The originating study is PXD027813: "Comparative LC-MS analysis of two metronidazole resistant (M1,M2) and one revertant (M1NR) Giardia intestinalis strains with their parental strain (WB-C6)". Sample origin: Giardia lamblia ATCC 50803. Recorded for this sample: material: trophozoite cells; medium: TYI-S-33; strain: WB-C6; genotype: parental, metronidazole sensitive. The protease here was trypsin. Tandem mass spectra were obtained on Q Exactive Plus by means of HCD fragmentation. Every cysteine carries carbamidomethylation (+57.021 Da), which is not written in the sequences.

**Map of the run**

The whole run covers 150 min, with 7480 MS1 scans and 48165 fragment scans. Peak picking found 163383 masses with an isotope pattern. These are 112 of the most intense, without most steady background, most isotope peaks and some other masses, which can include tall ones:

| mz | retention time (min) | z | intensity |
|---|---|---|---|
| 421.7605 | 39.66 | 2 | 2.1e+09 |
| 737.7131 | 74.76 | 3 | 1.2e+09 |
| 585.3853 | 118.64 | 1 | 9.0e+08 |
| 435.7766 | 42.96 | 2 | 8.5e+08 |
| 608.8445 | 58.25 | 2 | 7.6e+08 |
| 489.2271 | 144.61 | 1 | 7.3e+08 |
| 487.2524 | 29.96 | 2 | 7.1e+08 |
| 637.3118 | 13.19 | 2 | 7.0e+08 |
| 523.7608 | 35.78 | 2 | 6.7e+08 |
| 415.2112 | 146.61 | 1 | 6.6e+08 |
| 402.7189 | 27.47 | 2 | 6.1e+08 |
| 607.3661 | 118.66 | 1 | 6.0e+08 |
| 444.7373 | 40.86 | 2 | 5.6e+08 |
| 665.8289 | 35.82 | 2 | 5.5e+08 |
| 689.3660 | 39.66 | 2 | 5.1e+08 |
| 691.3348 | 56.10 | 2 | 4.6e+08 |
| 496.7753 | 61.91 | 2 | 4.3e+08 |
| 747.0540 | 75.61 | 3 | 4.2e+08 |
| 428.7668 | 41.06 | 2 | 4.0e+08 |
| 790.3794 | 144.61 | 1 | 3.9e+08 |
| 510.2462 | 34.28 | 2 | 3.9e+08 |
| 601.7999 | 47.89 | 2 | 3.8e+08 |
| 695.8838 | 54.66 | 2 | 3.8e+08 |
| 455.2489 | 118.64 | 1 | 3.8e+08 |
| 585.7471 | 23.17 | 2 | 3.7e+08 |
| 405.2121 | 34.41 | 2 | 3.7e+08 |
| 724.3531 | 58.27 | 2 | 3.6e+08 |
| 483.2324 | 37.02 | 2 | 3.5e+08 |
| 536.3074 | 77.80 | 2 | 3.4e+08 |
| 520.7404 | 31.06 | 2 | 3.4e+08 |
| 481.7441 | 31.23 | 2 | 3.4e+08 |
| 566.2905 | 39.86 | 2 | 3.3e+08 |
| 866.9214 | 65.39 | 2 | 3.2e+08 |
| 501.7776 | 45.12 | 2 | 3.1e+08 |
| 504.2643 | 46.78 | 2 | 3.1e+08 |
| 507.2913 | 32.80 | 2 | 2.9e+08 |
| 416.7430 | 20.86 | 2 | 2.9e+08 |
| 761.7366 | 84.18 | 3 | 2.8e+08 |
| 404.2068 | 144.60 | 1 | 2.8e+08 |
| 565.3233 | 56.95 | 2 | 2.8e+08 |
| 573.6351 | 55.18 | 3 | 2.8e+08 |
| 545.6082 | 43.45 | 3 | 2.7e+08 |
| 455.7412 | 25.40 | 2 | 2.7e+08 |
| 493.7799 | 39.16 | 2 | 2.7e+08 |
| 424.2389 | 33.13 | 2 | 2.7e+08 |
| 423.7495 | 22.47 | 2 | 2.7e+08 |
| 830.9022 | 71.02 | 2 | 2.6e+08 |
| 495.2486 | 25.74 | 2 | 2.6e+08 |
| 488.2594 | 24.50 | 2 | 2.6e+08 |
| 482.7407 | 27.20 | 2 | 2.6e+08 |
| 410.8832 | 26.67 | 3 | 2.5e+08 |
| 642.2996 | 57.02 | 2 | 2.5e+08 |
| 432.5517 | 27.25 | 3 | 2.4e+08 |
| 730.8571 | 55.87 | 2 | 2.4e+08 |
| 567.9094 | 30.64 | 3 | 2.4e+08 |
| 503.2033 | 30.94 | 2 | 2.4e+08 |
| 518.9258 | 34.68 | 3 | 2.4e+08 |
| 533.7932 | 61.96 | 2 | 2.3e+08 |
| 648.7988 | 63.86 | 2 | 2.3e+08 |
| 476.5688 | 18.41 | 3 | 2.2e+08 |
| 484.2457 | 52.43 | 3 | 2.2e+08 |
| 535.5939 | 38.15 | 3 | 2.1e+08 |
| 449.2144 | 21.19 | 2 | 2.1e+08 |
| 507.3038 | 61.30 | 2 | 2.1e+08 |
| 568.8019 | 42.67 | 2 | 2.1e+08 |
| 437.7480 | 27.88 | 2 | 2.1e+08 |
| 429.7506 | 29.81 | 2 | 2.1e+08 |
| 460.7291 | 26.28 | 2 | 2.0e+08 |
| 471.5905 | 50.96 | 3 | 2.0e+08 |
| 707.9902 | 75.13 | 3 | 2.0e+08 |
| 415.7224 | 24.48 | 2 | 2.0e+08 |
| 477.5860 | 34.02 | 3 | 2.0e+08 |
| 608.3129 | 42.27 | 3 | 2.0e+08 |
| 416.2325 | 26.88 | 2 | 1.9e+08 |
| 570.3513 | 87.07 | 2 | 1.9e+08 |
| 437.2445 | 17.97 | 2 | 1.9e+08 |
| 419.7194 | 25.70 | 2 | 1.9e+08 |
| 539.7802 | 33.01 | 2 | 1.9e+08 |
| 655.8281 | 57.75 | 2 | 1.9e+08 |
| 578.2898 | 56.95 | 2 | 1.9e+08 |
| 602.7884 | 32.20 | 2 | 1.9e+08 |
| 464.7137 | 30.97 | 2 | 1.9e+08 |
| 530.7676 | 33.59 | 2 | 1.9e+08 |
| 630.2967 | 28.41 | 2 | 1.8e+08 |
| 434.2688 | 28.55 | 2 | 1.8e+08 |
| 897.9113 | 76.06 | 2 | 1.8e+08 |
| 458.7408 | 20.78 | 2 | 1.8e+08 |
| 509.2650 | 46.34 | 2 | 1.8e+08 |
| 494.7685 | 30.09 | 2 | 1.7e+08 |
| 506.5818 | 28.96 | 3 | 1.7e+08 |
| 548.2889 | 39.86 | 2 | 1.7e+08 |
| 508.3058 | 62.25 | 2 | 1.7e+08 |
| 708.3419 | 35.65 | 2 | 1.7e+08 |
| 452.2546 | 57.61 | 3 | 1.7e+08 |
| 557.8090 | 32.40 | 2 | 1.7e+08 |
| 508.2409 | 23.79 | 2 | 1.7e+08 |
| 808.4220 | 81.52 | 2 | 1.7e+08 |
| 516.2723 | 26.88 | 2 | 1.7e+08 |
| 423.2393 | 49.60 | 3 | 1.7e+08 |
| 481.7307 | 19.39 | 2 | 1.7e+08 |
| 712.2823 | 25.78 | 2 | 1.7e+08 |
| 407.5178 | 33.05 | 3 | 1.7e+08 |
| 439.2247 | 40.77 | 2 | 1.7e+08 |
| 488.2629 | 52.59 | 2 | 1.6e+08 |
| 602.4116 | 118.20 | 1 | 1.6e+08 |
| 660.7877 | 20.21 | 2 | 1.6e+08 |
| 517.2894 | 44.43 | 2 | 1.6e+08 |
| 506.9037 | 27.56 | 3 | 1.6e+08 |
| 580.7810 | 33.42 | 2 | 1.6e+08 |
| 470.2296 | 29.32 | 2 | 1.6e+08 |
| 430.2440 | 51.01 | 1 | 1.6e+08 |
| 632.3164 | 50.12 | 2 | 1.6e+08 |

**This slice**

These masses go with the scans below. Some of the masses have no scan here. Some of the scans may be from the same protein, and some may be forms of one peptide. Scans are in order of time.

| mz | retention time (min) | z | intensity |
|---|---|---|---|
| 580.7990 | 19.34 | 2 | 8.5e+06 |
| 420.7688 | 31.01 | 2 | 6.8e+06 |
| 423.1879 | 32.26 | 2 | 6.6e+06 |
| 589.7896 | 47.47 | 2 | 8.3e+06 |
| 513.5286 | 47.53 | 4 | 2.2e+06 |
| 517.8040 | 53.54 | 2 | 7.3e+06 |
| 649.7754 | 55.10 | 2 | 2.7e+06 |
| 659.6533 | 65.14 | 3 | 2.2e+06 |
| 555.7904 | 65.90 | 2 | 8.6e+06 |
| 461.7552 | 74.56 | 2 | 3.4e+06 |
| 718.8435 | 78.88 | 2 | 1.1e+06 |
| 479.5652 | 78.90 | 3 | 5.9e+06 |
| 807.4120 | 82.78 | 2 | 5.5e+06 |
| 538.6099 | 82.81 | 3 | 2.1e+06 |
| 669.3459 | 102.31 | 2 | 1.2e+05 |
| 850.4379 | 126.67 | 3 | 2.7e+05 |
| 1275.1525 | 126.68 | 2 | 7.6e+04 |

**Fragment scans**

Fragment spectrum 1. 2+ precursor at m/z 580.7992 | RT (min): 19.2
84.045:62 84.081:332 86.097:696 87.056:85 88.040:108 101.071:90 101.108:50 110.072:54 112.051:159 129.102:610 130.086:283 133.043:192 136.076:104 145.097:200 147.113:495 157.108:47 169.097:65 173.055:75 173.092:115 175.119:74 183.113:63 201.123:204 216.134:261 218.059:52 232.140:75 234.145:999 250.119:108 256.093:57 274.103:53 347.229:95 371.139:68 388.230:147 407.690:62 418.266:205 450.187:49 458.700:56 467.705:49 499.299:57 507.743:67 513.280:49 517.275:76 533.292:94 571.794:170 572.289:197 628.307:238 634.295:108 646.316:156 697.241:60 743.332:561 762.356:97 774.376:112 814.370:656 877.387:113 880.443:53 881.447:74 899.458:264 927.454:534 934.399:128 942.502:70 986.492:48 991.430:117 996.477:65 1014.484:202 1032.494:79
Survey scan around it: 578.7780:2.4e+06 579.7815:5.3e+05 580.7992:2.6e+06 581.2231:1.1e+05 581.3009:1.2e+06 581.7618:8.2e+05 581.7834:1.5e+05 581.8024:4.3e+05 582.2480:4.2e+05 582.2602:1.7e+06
Assigned peaks: imm(E-H2O) = 84.05, imm(K-NH3) = 84.08, imm(L/I) = 86.10, imm(D) = 88.04, imm(Q) = 101.07, imm(K) = 101.11, y1-H2O = 129.10, y1-NH3 = 130.09, y1 = 147.11, int LS-H2O = 183.11, int LS = 201.12, y2-H2O = 216.13, y2 = 234.15, y3 = 347.23, b7++ = 407.69, y4 = 418.27, b9++ = 507.74, b4 = 513.28, y5 = 533.29, p-H2O++ = 571.79, p-NH3++ = 572.29, b5 = 628.31, b6 = 743.33, b7 = 814.37, a8 = 899.46, b8 = 927.45, a9 = 986.49, b9-H2O = 996.48, b9 = 1014.48
Leading candidate: RQEVDDALSK, 99%

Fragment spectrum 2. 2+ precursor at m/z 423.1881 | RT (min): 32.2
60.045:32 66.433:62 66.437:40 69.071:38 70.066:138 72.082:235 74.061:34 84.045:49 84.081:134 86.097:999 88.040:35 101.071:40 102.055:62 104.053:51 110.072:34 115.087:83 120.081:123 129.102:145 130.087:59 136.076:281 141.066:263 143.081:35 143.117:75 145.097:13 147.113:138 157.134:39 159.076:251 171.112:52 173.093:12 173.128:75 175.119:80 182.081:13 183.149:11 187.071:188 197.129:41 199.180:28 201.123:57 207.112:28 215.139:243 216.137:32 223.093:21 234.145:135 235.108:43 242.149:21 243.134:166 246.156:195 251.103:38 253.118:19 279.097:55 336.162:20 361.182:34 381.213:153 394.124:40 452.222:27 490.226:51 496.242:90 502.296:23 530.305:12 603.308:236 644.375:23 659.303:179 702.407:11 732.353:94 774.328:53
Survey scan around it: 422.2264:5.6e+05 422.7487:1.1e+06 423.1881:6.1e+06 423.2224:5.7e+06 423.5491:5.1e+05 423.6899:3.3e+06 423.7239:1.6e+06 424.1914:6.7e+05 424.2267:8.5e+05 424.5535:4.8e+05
Assigned peaks: imm(S) = 60.05, imm(K-NH3) = 84.08, imm(D) = 88.04, imm(F) = 120.08, y1-H2O = 129.10, y1-NH3 = 130.09, imm(Y) = 136.08, y1 = 147.11, a2 = 159.08, b2 = 187.07, y2-H2O = 216.14, y2 = 234.15, y3 = 381.21, int DYD = 394.12, y4 = 496.24, y5 = 659.30, y6 = 774.33
Leading candidate: ADYDFSK, 99%
Likely also present: IELEDAR (2+), giving y1 = 175.12, b2 = 243.13, y2 = 246.16, y3 = 361.18, y4 = 490.23, y5 = 603.31, y6 = 732.35

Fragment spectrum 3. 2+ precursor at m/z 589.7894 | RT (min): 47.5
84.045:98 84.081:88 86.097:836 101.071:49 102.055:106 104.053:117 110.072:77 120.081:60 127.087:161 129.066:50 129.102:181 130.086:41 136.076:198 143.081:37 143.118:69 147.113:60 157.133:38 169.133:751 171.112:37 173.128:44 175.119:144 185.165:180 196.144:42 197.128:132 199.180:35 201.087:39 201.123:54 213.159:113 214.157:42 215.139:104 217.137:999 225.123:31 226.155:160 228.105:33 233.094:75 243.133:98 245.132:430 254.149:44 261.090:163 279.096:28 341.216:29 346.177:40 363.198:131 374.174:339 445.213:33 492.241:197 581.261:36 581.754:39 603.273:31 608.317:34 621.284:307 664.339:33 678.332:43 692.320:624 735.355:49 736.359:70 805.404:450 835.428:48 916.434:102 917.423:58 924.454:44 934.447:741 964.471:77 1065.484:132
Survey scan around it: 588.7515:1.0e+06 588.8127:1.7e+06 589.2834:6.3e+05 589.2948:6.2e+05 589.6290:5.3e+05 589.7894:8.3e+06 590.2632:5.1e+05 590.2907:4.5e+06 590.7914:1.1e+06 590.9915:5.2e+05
Assigned peaks: imm(E-H2O) = 84.05, imm(L/I) = 86.10, imm(E) = 102.06, imm(M) = 104.05, y1 = 175.12, int AE = 201.09, int EL-CO = 215.14, a2 = 217.14, int EL-H2O = 225.12, int ME-CO = 233.09, int EL = 243.13, b2 = 245.13, int ME = 261.09, a3 = 346.18, y3 = 363.20, b3 = 374.17, int MELA = 445.21, y4 = 492.24, y5-H2O = 603.27, y5 = 621.28, y6 = 692.32, y7 = 805.40, y8-H2O = 916.43, y8-NH3 = 917.42, y8 = 934.45, y9 = 1065.48
Leading candidate: LMELAEESTR, 99%

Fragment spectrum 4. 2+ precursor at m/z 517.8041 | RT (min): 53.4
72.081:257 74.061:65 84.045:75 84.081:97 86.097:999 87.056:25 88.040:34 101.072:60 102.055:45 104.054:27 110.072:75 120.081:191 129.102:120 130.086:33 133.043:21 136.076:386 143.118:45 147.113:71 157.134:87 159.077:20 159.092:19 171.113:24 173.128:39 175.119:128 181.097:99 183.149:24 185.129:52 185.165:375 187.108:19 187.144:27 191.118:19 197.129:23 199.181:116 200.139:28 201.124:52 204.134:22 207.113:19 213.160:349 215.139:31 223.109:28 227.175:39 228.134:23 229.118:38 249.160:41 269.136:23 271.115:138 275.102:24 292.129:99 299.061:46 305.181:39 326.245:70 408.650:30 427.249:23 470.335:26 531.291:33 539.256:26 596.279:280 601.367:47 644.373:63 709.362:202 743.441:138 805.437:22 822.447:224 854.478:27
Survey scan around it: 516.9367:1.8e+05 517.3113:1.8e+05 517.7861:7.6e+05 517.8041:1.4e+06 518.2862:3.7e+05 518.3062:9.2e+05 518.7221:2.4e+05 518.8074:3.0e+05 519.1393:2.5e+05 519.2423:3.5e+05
Assigned peaks: imm(V) = 72.08, imm(L/I) = 86.10, imm(N) = 87.06, imm(Y) = 136.08, int IG-CO = 143.12, int IG = 171.11, y1 = 175.12, a2 = 185.17, int II-CO = 199.18, b2 = 213.16, int II = 227.18, b3 = 326.25, y4 = 539.26, y5 = 596.28, y6 = 709.36, y7 = 822.45
Leading candidate: IVIIGSYNR, 98%

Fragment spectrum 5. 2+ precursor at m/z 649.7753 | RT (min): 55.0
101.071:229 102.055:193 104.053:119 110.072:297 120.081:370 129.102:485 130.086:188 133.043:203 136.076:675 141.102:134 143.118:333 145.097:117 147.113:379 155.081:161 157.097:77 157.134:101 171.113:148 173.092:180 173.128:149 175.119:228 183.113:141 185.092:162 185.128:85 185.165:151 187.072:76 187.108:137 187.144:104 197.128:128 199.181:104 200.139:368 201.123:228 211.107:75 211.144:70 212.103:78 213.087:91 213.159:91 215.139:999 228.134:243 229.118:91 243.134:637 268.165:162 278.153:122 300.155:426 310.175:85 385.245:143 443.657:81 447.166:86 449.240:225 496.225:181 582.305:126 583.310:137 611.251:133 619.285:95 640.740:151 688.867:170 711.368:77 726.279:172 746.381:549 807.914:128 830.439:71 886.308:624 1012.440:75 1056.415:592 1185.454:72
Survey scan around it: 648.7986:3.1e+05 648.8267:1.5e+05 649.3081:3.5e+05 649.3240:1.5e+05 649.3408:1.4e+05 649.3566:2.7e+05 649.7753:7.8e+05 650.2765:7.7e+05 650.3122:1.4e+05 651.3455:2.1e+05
Assigned peaks: imm(E) = 102.06, imm(M) = 104.05, y1-H2O = 129.10, y1-NH3 = 130.09, imm(C(cam)) = 133.04, y1 = 147.11, a2 = 215.14, b2 = 243.13, y2 = 278.15, b3 = 300.16, y7++ = 443.66, y4 = 496.23, y5 = 611.25, y6 = 726.28, y7 = 886.31, y9 = 1056.42, y10 = 1185.45
Leading candidate: LEGICDDSMMK, 99%

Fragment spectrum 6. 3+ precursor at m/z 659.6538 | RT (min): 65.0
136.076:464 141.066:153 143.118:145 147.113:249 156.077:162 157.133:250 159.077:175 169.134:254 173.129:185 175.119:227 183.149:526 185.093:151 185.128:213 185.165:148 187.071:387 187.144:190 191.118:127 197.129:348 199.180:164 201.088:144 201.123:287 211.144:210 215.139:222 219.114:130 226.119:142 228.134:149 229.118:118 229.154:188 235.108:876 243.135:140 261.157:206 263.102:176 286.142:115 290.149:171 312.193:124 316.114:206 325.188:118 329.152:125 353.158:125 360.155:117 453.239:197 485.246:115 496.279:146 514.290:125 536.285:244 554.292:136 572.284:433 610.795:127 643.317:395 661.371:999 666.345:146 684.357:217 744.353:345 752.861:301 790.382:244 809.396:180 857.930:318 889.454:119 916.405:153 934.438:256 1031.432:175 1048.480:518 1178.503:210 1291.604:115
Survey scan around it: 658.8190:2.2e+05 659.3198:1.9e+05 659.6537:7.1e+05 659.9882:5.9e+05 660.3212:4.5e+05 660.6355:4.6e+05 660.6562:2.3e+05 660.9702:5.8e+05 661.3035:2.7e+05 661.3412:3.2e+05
Assigned peaks: y1 = 147.11, int IGG = 228.13, a2 = 235.11, y3 = 261.16, b2 = 263.10, int PIGG = 325.19, b3 = 360.16, y5 = 485.25, int PIGGQT = 554.29, y6 = 572.28, y7 = 643.32, y16-NH3++ = 744.35, y16++ = 752.86, y8 = 790.38, y17++ = 809.40, y18++ = 857.93, y10 = 934.44, y11 = 1048.48
Leading candidate: DFPIGGQTINGSFASSHGGK, 99%

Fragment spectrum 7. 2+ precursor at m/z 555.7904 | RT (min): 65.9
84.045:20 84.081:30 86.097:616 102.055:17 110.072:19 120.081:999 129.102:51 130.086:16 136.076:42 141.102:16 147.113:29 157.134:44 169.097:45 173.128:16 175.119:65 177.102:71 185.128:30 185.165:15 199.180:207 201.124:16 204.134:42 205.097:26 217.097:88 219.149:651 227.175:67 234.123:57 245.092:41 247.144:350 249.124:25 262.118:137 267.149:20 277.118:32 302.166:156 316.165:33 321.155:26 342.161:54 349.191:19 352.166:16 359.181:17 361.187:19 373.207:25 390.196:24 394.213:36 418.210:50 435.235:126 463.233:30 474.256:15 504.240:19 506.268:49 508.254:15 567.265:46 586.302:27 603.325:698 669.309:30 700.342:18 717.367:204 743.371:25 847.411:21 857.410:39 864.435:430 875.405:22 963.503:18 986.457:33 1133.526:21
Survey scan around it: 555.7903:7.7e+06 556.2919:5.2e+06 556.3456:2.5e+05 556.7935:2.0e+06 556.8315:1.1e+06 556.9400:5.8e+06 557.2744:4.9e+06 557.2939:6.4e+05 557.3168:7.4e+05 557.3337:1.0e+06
Assigned peaks: imm(F) = 120.08, imm(Y) = 136.08, int PA-CO = 141.10, int PA = 169.10, y1 = 175.12, a2 = 219.15, int FN-CO = 234.12, b2 = 247.14, int FN = 262.12, y5++ = 302.17, y2-NH3 = 321.16, int VFN = 361.19, b3 = 394.21, y3-NH3 = 418.21, y3 = 435.24, y4 = 506.27, b4 = 508.25, y5-NH3 = 586.30, y5 = 603.33, y6-NH3 = 700.34, y6 = 717.37, y7-NH3 = 847.41, y7 = 864.44, y8 = 963.50
Leading candidate: FVFNPAPYR, 99%

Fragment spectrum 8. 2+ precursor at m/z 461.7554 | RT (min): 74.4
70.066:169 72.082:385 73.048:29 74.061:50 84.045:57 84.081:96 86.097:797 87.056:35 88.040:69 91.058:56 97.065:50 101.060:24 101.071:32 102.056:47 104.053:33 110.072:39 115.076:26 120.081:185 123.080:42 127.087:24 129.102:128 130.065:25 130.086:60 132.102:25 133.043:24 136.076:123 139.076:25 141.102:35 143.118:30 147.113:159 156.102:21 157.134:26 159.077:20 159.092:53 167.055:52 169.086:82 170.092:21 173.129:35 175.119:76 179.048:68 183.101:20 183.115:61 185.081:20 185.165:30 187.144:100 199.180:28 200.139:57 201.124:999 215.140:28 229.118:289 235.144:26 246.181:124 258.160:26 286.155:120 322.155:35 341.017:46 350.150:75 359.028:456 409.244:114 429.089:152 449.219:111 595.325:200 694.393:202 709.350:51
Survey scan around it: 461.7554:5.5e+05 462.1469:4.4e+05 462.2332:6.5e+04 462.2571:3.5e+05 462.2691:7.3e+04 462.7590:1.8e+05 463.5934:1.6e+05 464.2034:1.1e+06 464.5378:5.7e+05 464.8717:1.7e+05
Assigned peaks: imm(V) = 72.08, imm(K-NH3) = 84.08, imm(L/I) = 86.10, a1 = 88.04, y1-H2O = 129.10, y1-NH3 = 130.09, imm(Y) = 136.08, y1 = 147.11, imm(W) = 159.09, a2 = 201.12, b2 = 229.12, y2 = 246.18, int VW-CO = 258.16, int VW = 286.16, int WY-CO = 322.16, int WY = 350.15, y3 = 409.24, int VWY = 449.22, y4 = 595.33, y5 = 694.39
Leading candidate: DLVWYVK, 99%

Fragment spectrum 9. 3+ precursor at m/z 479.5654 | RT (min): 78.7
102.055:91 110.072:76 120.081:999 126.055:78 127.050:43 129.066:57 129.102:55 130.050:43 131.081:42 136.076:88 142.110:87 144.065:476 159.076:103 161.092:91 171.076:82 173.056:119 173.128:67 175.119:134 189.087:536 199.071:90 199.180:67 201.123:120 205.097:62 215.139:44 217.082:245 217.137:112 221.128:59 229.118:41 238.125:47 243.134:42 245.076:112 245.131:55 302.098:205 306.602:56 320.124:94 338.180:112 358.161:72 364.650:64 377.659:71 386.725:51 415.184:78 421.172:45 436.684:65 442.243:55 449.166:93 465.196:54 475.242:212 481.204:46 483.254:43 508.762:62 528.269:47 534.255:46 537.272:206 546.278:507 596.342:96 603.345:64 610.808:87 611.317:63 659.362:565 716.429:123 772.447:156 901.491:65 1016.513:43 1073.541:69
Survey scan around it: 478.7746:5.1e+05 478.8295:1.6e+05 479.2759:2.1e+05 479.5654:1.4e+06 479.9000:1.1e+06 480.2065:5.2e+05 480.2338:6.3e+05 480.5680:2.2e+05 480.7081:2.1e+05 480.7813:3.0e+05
Assigned peaks: imm(E) = 102.06, imm(H) = 110.07, imm(F) = 120.08, imm(Y) = 136.08, int GD = 173.06, y1 = 175.12, a2 = 189.09, b2-H2O = 199.07, int FG = 205.10, int EI-CO = 215.14, b2 = 217.08, y3++ = 238.13, int EI = 243.13, int DE = 245.08, int GDE = 302.10, int FGD = 320.12, y2 = 338.18, int DEI = 358.16, y6++ = 386.73, int GDEI = 415.18, b4 = 421.17, y7-H2O++ = 442.24, int FGDE = 449.17, y3 = 475.24, y8++ = 508.76, y9-H2O++ = 528.27, y9++ = 537.27, y4 = 546.28, y10++ = 610.81, y5 = 659.36, y6 = 772.45, y7 = 901.49, y8 = 1016.51, y9 = 1073.54
Leading candidate: DTFGDEILAHYR, 99%

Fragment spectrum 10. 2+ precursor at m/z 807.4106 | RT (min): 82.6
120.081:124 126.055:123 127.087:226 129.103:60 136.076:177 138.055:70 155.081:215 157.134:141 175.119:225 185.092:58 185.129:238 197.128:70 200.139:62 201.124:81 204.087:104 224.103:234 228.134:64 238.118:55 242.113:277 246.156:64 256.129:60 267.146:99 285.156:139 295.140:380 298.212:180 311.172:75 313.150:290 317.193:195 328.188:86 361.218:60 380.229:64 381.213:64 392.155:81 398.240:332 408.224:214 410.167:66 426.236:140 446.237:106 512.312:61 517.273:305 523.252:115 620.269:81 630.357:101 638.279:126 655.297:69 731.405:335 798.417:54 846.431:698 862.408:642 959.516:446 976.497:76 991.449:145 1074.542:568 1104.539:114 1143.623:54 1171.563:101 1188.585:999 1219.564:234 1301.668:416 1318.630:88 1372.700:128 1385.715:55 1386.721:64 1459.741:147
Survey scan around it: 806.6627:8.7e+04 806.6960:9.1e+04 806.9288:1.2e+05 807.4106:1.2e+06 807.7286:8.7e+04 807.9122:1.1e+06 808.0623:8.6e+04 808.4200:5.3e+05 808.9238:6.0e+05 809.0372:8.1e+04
Assigned peaks: a2 = 127.09, b2 = 155.08, int AL-CO = 157.13, y1 = 175.12, int PS = 185.09, int AL = 185.13, int LN-CO = 200.14, b3-H2O = 224.10, int LN = 228.13, int PSA-H2O = 238.12, b3 = 242.11, y2 = 246.16, int PSA = 256.13, a4 = 285.16, b4-H2O = 295.14, b4 = 313.15, y3 = 317.19, a5 = 398.24, b5-H2O = 408.22, b5 = 426.24, y4 = 446.24, y5 = 517.27, b6-NH3 = 523.25, y6 = 630.36, b7-NH3 = 638.28, y7 = 731.41, y8 = 846.43, y9 = 959.52, y10 = 1074.54, y11-NH3 = 1171.56, y11 = 1188.59, y12 = 1301.67, y13 = 1372.70, y14 = 1459.74
Leading candidate: GPSALNDIDTIAEAAR, 99%

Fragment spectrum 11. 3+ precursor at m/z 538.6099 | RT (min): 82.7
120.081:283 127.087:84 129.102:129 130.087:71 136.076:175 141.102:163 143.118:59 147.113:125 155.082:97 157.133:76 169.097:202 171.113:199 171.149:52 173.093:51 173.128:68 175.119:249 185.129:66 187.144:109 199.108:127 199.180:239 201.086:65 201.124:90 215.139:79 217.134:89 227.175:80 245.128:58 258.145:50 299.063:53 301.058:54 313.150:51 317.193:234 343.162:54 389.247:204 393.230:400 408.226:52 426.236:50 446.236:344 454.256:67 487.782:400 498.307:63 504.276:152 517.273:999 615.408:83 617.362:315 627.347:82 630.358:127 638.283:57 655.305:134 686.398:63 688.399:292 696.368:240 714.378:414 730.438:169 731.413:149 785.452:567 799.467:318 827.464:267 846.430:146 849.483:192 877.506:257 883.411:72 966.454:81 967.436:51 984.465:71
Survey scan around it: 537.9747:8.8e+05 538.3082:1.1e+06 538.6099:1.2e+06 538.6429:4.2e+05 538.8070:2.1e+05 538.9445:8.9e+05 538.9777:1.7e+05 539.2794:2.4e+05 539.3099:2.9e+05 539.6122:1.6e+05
The same neutral mass as scan 10, at another charge and at about the same time. Recurring here: that scan's b4, b5, y1, y3, y4, y5, y6 and y8.
Assigned peaks: a2 = 127.09, b2 = 155.08, y1 = 175.12, b4 = 313.15, y3 = 317.19, int LND = 343.16, b5-H2O = 408.23, b5 = 426.24, y4 = 446.24, y5 = 517.27, y6 = 630.36, b7-NH3 = 638.28, b7 = 655.31, y7-NH3 = 714.38, y8 = 846.43, b9 = 883.41, b10-H2O = 966.45, b10-NH3 = 967.44, b10 = 984.47
Leading candidate: GPSALNDIDTIAEAAR, 99%

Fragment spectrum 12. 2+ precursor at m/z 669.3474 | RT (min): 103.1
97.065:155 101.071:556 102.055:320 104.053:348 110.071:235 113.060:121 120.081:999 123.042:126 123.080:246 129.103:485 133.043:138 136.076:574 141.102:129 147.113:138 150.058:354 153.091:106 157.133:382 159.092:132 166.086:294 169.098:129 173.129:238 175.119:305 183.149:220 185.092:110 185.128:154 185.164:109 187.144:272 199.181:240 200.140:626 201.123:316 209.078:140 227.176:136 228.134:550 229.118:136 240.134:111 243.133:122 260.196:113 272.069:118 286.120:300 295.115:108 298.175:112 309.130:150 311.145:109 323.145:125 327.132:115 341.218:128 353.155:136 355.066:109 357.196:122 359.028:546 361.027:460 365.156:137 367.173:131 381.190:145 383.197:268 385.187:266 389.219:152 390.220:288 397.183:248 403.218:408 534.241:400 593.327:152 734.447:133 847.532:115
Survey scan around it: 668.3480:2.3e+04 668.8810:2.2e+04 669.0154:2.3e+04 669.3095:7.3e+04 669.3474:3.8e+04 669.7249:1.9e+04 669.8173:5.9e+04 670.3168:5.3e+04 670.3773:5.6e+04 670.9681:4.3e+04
Assigned peaks: none made
Leading candidate: not identified

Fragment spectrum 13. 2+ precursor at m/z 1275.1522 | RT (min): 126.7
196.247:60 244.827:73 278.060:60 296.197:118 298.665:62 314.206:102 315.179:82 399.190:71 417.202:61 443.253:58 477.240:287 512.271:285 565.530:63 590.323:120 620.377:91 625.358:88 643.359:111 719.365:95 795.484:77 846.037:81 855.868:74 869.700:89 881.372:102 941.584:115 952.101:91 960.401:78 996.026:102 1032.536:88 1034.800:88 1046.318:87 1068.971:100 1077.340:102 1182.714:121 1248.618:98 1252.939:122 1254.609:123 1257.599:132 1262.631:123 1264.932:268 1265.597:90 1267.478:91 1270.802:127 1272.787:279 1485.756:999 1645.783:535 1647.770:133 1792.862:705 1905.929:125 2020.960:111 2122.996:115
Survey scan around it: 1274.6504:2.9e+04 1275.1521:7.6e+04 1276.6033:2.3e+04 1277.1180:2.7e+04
Assigned peaks: b3-H2O = 296.20, b3 = 314.21, y3-H2O = 315.18, y5 = 477.24, y6 = 590.32, b6-H2O = 625.36, b6 = 643.36, y7 = 719.37, y10 = 1032.54, y14 = 1485.76, y16 = 1792.86, y17 = 1905.93, y18 = 2020.96
Leading candidate: ILSITDIFCPNELEALEISGTGR via the M+1 peak, 90%

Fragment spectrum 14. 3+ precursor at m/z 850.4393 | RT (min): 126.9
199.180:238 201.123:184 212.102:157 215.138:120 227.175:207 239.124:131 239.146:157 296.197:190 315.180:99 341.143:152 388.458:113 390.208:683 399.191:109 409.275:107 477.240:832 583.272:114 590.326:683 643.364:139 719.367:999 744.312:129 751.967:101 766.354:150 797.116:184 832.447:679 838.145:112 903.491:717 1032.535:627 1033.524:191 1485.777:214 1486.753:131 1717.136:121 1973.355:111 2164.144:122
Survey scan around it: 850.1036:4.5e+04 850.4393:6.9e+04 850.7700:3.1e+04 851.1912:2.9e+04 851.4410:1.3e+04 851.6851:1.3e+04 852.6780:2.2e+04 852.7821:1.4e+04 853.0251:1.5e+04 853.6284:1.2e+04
Assigned peaks: a2 = 199.18, int LS = 201.12, int PN = 212.10, int IT = 215.14, b2 = 227.18, y5++ = 239.12, b3-H2O = 296.20, y3-H2O = 315.18, int PNE = 341.14, y4 = 390.21, b4-H2O = 409.28, y5 = 477.24, int PNELE = 583.27, y6 = 590.33, b6 = 643.36, y7 = 719.37, y8 = 832.45, y9 = 903.49, y10 = 1032.54
Leading candidate: ILSITDIFCPNELEALEISGTGR via the M+1 peak, 90%

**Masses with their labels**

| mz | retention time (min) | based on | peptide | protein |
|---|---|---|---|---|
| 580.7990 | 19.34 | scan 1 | RQEVDDALSK | Ribokinase (A8B6Y7) |
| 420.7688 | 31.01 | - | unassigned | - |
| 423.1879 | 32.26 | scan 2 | ADYDFSK | Ribokinase (A8B6Y7) |
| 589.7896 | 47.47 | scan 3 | LMELAEESTR | Ribokinase (A8B6Y7) |
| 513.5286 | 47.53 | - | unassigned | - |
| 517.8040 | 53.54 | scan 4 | IVIIGSYNR | Ribokinase (A8B6Y7) |
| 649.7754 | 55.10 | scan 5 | LEGICDDSMMK | Ribokinase (A8B6Y7) |
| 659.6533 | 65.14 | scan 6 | DFPIGGQTINGSFASSHGGK | Ribokinase (A8B6Y7) |
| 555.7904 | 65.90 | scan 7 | FVFNPAPYR | Ribokinase (A8B6Y7) |
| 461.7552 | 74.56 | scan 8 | DLVWYVK | Ribokinase (A8B6Y7) |
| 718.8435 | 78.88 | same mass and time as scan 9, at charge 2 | DTFGDEILAHYR | Ribokinase (A8B6Y7) |
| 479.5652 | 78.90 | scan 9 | DTFGDEILAHYR | Ribokinase (A8B6Y7) |
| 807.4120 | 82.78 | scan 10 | GPSALNDIDTIAEAAR | Ribokinase (A8B6Y7) |
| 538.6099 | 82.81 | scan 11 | GPSALNDIDTIAEAAR | Ribokinase (A8B6Y7) |
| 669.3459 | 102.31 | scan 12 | unassigned | - |
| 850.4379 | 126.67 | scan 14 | ILSITDIFCPNELEALEISGTGR via the M+1 peak | Ribokinase (A8B6Y7) |
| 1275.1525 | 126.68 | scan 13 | ILSITDIFCPNELEALEISGTGR via the M+1 peak | Ribokinase (A8B6Y7) |

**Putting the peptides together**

- Scans 1, 2, 3, 4, 5, 6, 7, 8, 9, 10, 11, 13 and 14: 11 peptides of Ribokinase (GL50803_0015297, A8B6Y7). These scans cover residues 9-44, 71-82, 171-220, 284-309 and 331-340 of its 344 residues.